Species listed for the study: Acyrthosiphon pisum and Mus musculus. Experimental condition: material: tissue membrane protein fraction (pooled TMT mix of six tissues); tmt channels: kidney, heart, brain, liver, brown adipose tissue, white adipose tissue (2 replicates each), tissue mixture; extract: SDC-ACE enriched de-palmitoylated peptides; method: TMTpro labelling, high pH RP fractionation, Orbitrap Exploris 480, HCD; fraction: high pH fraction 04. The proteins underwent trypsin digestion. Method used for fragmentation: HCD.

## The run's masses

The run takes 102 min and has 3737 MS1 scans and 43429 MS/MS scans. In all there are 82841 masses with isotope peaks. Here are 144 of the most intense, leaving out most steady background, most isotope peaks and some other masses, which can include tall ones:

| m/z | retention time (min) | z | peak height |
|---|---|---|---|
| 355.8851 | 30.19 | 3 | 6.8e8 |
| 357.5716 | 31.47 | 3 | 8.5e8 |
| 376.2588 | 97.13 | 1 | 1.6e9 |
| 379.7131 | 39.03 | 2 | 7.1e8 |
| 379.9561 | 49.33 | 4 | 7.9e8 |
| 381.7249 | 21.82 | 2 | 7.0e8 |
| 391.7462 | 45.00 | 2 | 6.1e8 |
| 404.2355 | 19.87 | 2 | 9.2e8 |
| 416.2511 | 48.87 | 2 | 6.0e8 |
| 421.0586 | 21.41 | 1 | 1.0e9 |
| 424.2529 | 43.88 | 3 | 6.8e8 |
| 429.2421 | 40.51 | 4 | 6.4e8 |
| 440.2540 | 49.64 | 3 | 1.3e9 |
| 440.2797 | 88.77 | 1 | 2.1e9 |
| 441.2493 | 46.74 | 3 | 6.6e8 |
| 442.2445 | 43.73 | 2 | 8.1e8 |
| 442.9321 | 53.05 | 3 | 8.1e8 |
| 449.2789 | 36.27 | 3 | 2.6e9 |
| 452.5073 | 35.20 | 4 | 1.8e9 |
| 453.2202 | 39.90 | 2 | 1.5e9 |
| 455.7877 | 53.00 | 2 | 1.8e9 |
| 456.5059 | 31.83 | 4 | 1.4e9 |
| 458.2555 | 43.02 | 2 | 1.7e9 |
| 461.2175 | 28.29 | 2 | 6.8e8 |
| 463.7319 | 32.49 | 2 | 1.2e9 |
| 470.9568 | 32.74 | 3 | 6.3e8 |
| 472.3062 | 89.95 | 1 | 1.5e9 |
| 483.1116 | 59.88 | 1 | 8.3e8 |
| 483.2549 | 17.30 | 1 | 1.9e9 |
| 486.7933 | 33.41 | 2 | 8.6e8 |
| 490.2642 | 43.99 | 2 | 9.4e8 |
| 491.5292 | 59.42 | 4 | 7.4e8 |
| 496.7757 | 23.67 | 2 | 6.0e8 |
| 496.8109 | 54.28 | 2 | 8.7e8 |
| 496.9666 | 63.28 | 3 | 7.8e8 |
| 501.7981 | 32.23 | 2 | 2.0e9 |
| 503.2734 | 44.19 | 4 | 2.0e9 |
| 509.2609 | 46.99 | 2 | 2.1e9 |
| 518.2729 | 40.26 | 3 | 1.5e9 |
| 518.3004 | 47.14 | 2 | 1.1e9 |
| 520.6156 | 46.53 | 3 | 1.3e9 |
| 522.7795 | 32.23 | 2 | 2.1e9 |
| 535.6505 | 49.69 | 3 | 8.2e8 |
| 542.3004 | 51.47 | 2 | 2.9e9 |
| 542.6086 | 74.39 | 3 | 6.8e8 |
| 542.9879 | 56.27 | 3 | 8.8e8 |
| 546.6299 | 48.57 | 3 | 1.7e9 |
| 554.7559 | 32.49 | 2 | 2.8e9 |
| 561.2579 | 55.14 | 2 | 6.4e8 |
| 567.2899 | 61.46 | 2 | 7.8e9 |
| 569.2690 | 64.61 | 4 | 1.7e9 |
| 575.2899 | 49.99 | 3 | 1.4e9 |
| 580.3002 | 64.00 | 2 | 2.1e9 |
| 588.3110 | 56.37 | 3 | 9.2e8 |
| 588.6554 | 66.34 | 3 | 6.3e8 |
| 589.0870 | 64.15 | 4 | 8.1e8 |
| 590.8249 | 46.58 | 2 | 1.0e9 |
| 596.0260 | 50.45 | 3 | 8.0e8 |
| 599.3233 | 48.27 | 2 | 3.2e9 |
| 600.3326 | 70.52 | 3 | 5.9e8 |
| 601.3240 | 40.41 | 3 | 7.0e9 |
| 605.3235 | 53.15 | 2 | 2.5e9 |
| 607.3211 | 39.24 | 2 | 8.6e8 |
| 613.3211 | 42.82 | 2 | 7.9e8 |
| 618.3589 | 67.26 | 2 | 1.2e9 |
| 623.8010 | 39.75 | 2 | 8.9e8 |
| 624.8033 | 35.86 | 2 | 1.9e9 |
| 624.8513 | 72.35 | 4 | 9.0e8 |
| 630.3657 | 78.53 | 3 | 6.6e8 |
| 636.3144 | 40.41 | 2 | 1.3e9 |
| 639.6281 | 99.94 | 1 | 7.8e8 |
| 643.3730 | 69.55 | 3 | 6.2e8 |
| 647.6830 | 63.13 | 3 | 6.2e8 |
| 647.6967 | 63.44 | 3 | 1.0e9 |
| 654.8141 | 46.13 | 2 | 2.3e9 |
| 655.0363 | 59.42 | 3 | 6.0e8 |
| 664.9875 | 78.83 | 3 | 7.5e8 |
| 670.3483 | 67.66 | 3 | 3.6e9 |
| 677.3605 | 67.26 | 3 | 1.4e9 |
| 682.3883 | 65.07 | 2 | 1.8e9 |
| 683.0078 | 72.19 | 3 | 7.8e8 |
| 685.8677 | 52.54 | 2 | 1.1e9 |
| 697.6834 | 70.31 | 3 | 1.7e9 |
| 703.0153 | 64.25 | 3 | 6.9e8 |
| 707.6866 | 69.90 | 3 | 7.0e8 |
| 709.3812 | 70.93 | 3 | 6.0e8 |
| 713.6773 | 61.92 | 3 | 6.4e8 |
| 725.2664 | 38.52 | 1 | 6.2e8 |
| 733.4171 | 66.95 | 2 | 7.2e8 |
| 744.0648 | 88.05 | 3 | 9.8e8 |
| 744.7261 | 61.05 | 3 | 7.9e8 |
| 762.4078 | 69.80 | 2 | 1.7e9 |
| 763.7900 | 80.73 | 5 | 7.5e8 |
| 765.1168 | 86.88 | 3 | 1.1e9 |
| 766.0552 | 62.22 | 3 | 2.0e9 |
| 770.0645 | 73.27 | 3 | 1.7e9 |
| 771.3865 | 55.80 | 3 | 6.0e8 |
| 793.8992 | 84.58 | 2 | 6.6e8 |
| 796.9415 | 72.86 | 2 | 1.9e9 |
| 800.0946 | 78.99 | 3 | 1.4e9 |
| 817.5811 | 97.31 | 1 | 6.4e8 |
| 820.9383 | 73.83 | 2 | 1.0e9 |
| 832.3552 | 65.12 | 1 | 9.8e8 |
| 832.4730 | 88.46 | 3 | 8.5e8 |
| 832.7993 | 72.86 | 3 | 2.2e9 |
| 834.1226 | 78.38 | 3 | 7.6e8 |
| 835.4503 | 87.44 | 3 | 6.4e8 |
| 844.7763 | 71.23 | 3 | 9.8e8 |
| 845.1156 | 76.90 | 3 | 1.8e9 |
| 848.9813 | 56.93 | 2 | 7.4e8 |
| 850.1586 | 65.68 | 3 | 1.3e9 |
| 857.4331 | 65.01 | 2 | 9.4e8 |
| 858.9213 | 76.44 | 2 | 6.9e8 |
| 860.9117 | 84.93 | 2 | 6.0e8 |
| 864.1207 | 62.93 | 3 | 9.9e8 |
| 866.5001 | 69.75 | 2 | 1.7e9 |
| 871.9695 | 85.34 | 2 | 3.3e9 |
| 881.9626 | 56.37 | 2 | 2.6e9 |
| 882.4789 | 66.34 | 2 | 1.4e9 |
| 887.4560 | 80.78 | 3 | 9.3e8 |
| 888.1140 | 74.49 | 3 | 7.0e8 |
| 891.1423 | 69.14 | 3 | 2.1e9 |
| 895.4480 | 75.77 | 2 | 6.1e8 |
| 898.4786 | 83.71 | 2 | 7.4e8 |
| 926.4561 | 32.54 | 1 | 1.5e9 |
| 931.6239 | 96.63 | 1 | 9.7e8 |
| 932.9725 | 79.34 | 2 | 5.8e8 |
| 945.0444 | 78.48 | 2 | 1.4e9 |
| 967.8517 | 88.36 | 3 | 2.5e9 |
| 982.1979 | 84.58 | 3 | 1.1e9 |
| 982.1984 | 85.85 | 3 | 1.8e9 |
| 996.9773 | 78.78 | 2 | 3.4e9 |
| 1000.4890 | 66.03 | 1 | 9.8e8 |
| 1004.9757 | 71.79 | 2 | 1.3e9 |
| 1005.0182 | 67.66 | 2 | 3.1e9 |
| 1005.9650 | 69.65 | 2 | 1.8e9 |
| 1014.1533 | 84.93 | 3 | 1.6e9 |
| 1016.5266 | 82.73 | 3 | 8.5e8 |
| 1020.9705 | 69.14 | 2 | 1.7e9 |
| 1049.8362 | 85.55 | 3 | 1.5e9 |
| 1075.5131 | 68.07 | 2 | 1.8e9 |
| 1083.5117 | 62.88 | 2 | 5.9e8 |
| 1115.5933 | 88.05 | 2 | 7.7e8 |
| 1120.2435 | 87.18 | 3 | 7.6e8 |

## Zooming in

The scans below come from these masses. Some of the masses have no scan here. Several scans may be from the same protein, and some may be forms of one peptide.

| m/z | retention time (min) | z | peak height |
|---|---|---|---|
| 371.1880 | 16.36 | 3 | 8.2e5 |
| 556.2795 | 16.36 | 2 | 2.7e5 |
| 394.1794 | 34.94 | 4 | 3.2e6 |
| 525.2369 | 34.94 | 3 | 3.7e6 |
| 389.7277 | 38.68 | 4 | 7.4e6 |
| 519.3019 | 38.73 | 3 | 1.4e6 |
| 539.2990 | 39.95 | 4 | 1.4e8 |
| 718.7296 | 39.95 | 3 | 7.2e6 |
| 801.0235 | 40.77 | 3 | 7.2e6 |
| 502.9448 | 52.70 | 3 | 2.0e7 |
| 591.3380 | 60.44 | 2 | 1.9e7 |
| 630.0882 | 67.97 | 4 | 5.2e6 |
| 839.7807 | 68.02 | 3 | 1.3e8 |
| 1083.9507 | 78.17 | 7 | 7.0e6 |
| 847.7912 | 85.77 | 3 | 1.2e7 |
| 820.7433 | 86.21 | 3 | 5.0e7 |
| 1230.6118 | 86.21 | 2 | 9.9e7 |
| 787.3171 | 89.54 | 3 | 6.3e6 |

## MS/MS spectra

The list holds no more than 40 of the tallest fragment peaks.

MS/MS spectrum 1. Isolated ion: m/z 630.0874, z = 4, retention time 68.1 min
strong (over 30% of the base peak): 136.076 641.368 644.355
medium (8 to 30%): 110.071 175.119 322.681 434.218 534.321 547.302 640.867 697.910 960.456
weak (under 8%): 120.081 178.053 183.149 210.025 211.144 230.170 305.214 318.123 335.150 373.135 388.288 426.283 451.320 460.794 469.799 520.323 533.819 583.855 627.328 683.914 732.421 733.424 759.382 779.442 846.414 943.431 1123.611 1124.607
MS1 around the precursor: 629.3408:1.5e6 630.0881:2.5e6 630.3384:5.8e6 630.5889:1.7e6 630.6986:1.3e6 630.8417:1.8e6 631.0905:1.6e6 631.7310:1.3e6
Proposed sequence: (tmtpro)-NK(tmtpro)SEVDLYNSDPLVC(cam)R
How sure: 0.99
Close rivals: none in contention
Assigned peaks: 175.119 (y1), 335.150 (y2), 434.218 (y3), 547.302 (y4), 644.355 (y5), 322.681 (y5(2+)), 759.382 (y6), 846.414 (y7), 960.456 (y8), 426.283 (b2(2+)), 469.799 (b3(2+)), 534.321 (b4(2+)), 583.855 (b5(2+)), 641.368 (b6(2+)), 697.910 (b7(2+)), 779.442 (b8(2+)), 318.123 (y2-NH3), 627.328 (y5-NH3), 943.431 (y8-NH3), 460.794 (b3-H2O(2+)), 183.149 (internal PL-CO), 211.144 (internal PL), 136.076 (Y immonium), 305.214 (cleaved tag)

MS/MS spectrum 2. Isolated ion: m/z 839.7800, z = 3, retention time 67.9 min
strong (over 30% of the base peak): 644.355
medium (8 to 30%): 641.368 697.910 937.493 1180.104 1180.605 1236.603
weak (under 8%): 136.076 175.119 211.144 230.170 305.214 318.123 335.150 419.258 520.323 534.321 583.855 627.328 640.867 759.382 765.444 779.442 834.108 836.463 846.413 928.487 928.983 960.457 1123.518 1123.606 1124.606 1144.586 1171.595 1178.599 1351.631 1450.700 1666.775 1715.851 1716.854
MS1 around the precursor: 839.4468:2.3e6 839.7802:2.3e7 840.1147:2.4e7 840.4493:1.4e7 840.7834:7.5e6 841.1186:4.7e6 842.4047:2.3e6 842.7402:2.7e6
Same neutral mass as scan 1, at another charge and at about the same time. Recurring here: scan 1's b7(2+), b8(2+), y1, y2, y5, y6, y7 and y8.
Proposed sequence: (tmtpro)-NK(tmtpro)SEVDLYNSDPLVC(cam)R
How sure: 0.99
Close rivals: none in contention
Assigned peaks: 175.119 (y1), 335.150 (y2), 644.355 (y5), 759.382 (y6), 846.413 (y7), 960.457 (y8), 1123.518 (y9), 1236.603 (y10), 1351.631 (y11), 1450.700 (y12), 1666.775 (y14), 419.258 (b1), 534.321 (b4(2+)), 583.855 (b5(2+)), 641.368 (b6(2+)), 697.910 (b7(2+)), 779.442 (b8(2+)), 836.463 (b9(2+)), 937.493 (b11(2+)), 318.123 (y2-NH3), 627.328 (y5-NH3), 928.487 (b11-H2O(2+)), 928.983 (b11-NH3(2+)), 834.108 (precursor-NH3(3+)), 211.144 (internal PL), 136.076 (Y immonium), 305.214 (cleaved tag)

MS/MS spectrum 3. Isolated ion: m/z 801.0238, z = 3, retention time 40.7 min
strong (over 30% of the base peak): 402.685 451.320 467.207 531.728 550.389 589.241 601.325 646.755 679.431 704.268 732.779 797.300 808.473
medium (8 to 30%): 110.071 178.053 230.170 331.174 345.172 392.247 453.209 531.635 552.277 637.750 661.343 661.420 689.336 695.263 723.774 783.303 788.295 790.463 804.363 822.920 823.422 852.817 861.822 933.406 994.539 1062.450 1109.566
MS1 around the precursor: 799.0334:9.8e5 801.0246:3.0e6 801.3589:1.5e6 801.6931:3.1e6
Proposed sequence: (tmtpro)-SC(cam)HDEEDDDGEEEVK(tmtpro)
How sure: 0.99
Close rivals: none in contention
Assigned peaks: 451.320 (y1), 550.389 (y2), 679.431 (y3), 808.473 (y4), 994.539 (y6), 1109.566 (y7), 392.247 (b1), 552.277 (b2), 689.336 (b3), 345.172 (b3(2+)), 804.363 (b4), 402.685 (b4(2+)), 933.406 (b5), 467.207 (b5(2+)), 1062.450 (b6), 531.728 (b6(2+)), 589.241 (b7(2+)), 646.755 (b8(2+)), 704.268 (b9(2+)), 732.779 (b10(2+)), 797.300 (b11(2+)), 861.822 (b12(2+)), 661.420 (y3-H2O), 790.463 (y4-H2O), 637.750 (b8-H2O(2+)), 695.263 (b9-H2O(2+)), 723.774 (b10-H2O(2+)), 788.295 (b11-H2O(2+)), 852.817 (b12-H2O(2+)), 661.343 (a3), 110.071 (H immonium)

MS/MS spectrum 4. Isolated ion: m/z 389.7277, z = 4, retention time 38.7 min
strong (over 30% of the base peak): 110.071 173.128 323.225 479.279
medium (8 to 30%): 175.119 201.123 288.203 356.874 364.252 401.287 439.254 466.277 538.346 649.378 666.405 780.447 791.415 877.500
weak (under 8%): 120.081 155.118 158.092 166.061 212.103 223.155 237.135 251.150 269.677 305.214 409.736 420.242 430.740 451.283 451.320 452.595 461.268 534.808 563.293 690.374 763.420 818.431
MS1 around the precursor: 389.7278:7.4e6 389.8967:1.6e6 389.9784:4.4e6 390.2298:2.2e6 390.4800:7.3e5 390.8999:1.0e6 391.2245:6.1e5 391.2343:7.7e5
Proposed sequence: (tmtpro)-TVSSPNQHLLR
How sure: 0.99
Close rivals: none in contention
Assigned peaks: 175.119 (y1), 288.203 (y2), 401.287 (y3), 538.346 (y4), 269.677 (y4(2+)), 666.405 (y5), 780.447 (y6), 877.500 (y7), 439.254 (y7(2+)), 158.092 (y1-NH3), 649.378 (y5-NH3), 763.420 (y6-NH3), 430.740 (y7-NH3(2+)), 110.071 (H immonium), 305.214 (cleaved tag)

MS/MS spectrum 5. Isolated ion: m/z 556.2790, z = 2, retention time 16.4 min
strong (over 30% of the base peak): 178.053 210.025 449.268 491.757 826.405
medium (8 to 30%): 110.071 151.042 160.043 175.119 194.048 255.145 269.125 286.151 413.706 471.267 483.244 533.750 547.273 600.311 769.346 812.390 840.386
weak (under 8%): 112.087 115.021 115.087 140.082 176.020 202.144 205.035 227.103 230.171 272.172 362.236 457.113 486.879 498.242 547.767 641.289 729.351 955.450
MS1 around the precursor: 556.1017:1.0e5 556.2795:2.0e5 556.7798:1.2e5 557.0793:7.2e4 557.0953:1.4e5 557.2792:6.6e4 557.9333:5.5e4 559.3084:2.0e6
Proposed sequence: ERPEEQAPR
How sure: 0.99
Close rivals: none in contention
Assigned peaks: 175.119 (y1), 272.172 (y2), 471.267 (y4), 600.311 (y5), 729.351 (y6), 826.405 (y7), 413.706 (y7(2+)), 491.757 (y8(2+)), 286.151 (b2), 641.289 (b5), 769.346 (b6), 840.386 (b7), 255.145 (y2-NH3), 483.244 (y8-NH3(2+)), 269.125 (b2-NH3), 812.390 (a7), 547.273 (precursor-H2O(2+)), 547.767 (precursor-NH3(2+)), 227.103 (internal PE), 112.087 (R-NH3 immonium)

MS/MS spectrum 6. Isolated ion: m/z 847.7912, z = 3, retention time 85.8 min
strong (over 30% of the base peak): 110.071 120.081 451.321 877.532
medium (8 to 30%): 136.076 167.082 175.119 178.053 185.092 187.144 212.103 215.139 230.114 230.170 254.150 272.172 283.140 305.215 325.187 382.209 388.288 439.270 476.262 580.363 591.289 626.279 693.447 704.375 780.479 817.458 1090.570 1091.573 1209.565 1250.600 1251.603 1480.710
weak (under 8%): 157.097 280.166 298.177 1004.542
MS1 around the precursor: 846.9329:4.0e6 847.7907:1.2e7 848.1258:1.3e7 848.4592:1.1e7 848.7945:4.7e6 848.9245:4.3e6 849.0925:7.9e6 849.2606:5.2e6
Proposed sequence: AALSLPANVEDVC(cam)PNIPSLEK(tmtpro)
How sure: 0.85
Close rivals: none in contention
Assigned peaks: 451.321 (y1), 580.363 (y2), 693.447 (y3), 780.479 (y4), 877.532 (y5), 439.270 (y5(2+)), 1091.573 (y17-NH3(2+)), 325.187 (b4-H2O), 280.166 (internal SLP-H2O), 283.140 (internal PAN), 298.177 (internal SLP), 382.209 (internal PANV), 626.279 (internal PANVED), 305.215 (cleaved tag)

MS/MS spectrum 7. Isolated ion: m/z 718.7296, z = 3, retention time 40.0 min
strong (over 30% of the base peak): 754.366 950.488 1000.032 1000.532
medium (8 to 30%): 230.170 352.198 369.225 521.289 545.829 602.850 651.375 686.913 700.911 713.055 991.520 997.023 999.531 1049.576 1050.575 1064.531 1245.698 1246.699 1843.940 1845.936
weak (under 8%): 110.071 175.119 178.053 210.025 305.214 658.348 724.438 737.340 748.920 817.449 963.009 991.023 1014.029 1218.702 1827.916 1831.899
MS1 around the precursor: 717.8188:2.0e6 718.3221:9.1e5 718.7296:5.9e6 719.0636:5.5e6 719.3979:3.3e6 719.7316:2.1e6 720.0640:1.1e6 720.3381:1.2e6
Proposed sequence: (tmtpro)-SEHK(tmtpro)NPVPQC(cam)PPR
How sure: 0.99
Close rivals: none in contention
Assigned peaks: 175.119 (y1), 369.225 (y3), 754.366 (y6), 950.488 (y8), 1064.531 (y9), 748.920 (y10(2+)), 817.449 (y11(2+)), 521.289 (b2), 658.348 (b3), 545.829 (b4(2+)), 602.850 (b5(2+)), 651.375 (b6(2+)), 700.911 (b7(2+)), 352.198 (y3-NH3), 737.340 (y6-NH3), 713.055 (precursor-NH3(3+)), 110.071 (H immonium), 305.214 (cleaved tag)

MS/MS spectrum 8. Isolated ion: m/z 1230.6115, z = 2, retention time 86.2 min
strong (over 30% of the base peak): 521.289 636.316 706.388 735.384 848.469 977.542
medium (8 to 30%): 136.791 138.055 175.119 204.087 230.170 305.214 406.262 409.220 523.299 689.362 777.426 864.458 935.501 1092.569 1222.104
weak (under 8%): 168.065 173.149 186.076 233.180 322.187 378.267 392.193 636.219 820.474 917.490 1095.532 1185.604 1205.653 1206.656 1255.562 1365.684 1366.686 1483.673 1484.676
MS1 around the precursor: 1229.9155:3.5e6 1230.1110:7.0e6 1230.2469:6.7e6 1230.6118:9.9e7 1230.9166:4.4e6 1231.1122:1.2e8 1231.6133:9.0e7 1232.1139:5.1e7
Proposed sequence: (tmtpro)-TDDVISC(cam)C(cam)LDLSAPSISFR
How sure: 0.99
Close rivals: none in contention
Assigned peaks: 175.119 (y1), 322.187 (y2), 409.220 (y3), 706.388 (y6), 777.426 (y7), 864.458 (y8), 977.542 (y9), 1092.569 (y10), 1205.653 (y11), 1365.684 (y12), 406.262 (b1), 521.289 (b2), 636.316 (b3), 735.384 (b4), 848.469 (b5), 935.501 (b6), 1095.532 (b7), 1255.562 (b8), 1483.673 (b10), 392.193 (y3-NH3), 689.362 (y6-NH3), 917.490 (b6-H2O), 378.267 (a1), 820.474 (a5), 1222.104 (precursor-NH3(2+)), 305.214 (cleaved tag), 1206.656 (y11 isotope), 1366.686 (y12 isotope), 1484.676 (b10 isotope)

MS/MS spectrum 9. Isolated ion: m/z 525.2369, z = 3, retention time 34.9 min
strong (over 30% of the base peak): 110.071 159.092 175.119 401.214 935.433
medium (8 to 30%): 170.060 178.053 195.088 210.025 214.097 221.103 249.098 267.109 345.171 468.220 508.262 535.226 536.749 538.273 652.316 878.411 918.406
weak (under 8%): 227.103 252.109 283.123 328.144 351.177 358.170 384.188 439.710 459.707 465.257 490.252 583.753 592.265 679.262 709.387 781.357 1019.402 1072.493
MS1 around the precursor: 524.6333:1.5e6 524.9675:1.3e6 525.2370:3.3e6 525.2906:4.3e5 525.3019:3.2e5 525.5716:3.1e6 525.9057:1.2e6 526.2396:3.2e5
Proposed sequence: WWEHGPENHPER
How sure: 0.99
Close rivals: none in contention
Assigned peaks: 175.119 (y1), 401.214 (y3), 538.273 (y4), 652.316 (y5), 781.357 (y6), 878.411 (y7), 439.710 (y7(2+)), 935.433 (y8), 468.220 (y8(2+)), 1072.493 (y9), 536.749 (y9(2+)), 358.170 (y9(3+)), 384.188 (y3-NH3), 918.406 (y8-NH3), 459.707 (y8-NH3(2+)), 592.265 (y10-H2O(2+)), 1019.402 (b8-NH3), 345.171 (a2), 195.088 (internal HG), 227.103 (internal PE), 249.098 (internal EH-H2O), 252.109 (internal NH), 267.109 (internal EH), 110.071 (H immonium), 159.092 (W immonium)

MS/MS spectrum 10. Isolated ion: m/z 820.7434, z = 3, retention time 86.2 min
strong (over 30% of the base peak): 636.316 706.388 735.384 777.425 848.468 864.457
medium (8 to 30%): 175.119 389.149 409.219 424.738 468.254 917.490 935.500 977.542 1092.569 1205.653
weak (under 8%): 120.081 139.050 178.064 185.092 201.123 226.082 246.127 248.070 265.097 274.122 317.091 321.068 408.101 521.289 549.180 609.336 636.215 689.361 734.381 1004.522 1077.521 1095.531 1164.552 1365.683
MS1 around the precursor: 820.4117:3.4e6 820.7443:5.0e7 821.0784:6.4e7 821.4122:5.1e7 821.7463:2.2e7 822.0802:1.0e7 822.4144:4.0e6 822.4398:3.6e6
Same neutral mass as scan 8, at another charge and at about the same time. The peaks in common include that scan's y3, y6, y7, y8, y9, y10, y11 and y12.
Proposed sequence: (tmtpro)-TDDVISC(cam)C(cam)LDLSAPSISFR
How sure: 0.99
Close rivals: none in contention
Assigned peaks: 175.119 (y1), 409.219 (y3), 609.336 (y5), 706.388 (y6), 777.425 (y7), 864.457 (y8), 977.542 (y9), 1092.569 (y10), 1205.653 (y11), 1365.683 (y12), 521.289 (b2), 636.316 (b3), 735.384 (b4), 848.468 (b5), 935.500 (b6), 1095.531 (b7), 689.361 (y6-NH3), 917.490 (b6-H2O), 1077.521 (b7-H2O), 185.092 (internal PS), 201.123 (internal IS), 246.127 (internal C(cam)L-CO), 248.070 (internal SC(cam)), 274.122 (internal C(cam)L), 321.068 (internal C(cam)C(cam)), 389.149 (internal C(cam)LD), 408.101 (internal SC(cam)C(cam)), 549.180 (internal C(cam)C(cam)LD), 120.081 (F immonium)

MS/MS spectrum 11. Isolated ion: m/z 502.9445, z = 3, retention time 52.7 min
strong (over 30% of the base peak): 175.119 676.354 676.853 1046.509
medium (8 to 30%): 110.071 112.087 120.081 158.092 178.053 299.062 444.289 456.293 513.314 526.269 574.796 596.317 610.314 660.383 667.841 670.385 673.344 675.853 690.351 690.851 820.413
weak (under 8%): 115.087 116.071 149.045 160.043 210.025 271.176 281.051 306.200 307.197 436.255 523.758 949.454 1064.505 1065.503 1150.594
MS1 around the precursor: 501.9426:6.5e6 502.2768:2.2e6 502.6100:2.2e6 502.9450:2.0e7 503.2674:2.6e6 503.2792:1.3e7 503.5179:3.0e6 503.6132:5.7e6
Proposed sequence: (tmtpro)-RPEC(cam)FGPALR
How sure: 0.99
Close rivals: none in contention
Assigned peaks: 175.119 (y1), 456.293 (y4), 513.314 (y5), 660.383 (y6), 820.413 (y7), 949.454 (y8), 1046.509 (y9), 523.758 (y9(2+)), 526.269 (b6(2+)), 574.796 (b7(2+)), 610.314 (b8(2+)), 158.092 (y1-NH3), 271.176 (y2-NH3), 670.385 (b3-NH3), 112.087 (R-NH3 immonium), 120.081 (F immonium)

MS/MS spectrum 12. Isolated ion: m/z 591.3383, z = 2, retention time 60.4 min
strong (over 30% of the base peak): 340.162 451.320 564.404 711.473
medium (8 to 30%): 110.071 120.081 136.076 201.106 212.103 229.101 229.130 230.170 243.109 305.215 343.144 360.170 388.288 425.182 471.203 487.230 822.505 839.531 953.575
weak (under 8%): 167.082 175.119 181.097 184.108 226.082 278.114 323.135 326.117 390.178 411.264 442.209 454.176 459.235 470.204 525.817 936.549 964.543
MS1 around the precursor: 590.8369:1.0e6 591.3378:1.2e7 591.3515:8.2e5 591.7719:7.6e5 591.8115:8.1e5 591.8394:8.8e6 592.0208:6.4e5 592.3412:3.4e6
Proposed sequence: MPNQFLK(tmtpro)
How sure: 0.99
Close rivals: none in contention
Assigned peaks: 451.320 (y1), 564.404 (y2), 711.473 (y3), 839.531 (y4), 953.575 (y5), 525.817 (y6(2+)), 229.101 (b2), 343.144 (b3), 471.203 (b4), 822.505 (y4-NH3), 936.549 (y5-NH3), 326.117 (b3-NH3), 454.176 (b4-NH3), 201.106 (a2), 184.108 (internal PN-CO), 212.103 (internal PN), 243.109 (internal NQ), 340.162 (internal PNQ), 390.178 (internal NQF), 487.230 (internal PNQF), 120.081 (F immonium), 305.215 (cleaved tag)

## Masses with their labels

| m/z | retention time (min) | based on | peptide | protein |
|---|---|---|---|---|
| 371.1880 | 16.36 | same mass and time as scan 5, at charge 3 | ERPEEQAPR | Ryr2 |
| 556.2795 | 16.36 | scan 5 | ERPEEQAPR | Ryr2 |
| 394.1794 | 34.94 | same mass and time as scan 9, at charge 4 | WWEHGPENHPER | Ryr2 |
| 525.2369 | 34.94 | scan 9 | WWEHGPENHPER | Ryr2 |
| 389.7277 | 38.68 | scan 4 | (tmtpro)-TVSSPNQHLLR | Ryr2 |
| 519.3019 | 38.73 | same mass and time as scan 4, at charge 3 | (tmtpro)-TVSSPNQHLLR | Ryr2 |
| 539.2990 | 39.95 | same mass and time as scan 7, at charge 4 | (tmtpro)-SEHK(tmtpro)NPVPQC(cam)PPR | Ryr2 |
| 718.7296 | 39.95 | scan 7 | (tmtpro)-SEHK(tmtpro)NPVPQC(cam)PPR | Ryr2 |
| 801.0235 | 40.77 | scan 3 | (tmtpro)-SC(cam)HDEEDDDGEEEVK(tmtpro) | Ryr2 |
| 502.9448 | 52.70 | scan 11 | (tmtpro)-RPEC(cam)FGPALR | Ryr2 (or a close relative) |
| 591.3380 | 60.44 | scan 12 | MPNQFLK(tmtpro) | Ryr2 |
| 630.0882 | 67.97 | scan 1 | (tmtpro)-NK(tmtpro)SEVDLYNSDPLVC(cam)R | Mgll |
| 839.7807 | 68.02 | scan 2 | (tmtpro)-NK(tmtpro)SEVDLYNSDPLVC(cam)R | Mgll |
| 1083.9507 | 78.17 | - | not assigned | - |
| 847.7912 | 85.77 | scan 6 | AALSLPANVEDVC(cam)PNIPSLEK(tmtpro) | Ryr2 |
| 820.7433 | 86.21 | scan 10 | (tmtpro)-TDDVISC(cam)C(cam)LDLSAPSISFR | Ryr2 |
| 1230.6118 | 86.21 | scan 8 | (tmtpro)-TDDVISC(cam)C(cam)LDLSAPSISFR | Ryr2 |
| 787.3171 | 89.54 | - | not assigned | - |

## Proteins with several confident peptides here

- Scans 3, 4, 5, 6, 7, 8, 9, 10, 11 and 12: 9 peptides of Ryanodine receptor 2 (Ryr2, E9Q401). These scans cover residues 740-769, 1574-1586, 1600-1606, 2326-2335, 3192-3212, 3248-3259, 3697-3711 and 4223-4231 of its 4966 residues. 1 of the peptides could also come from a close relative.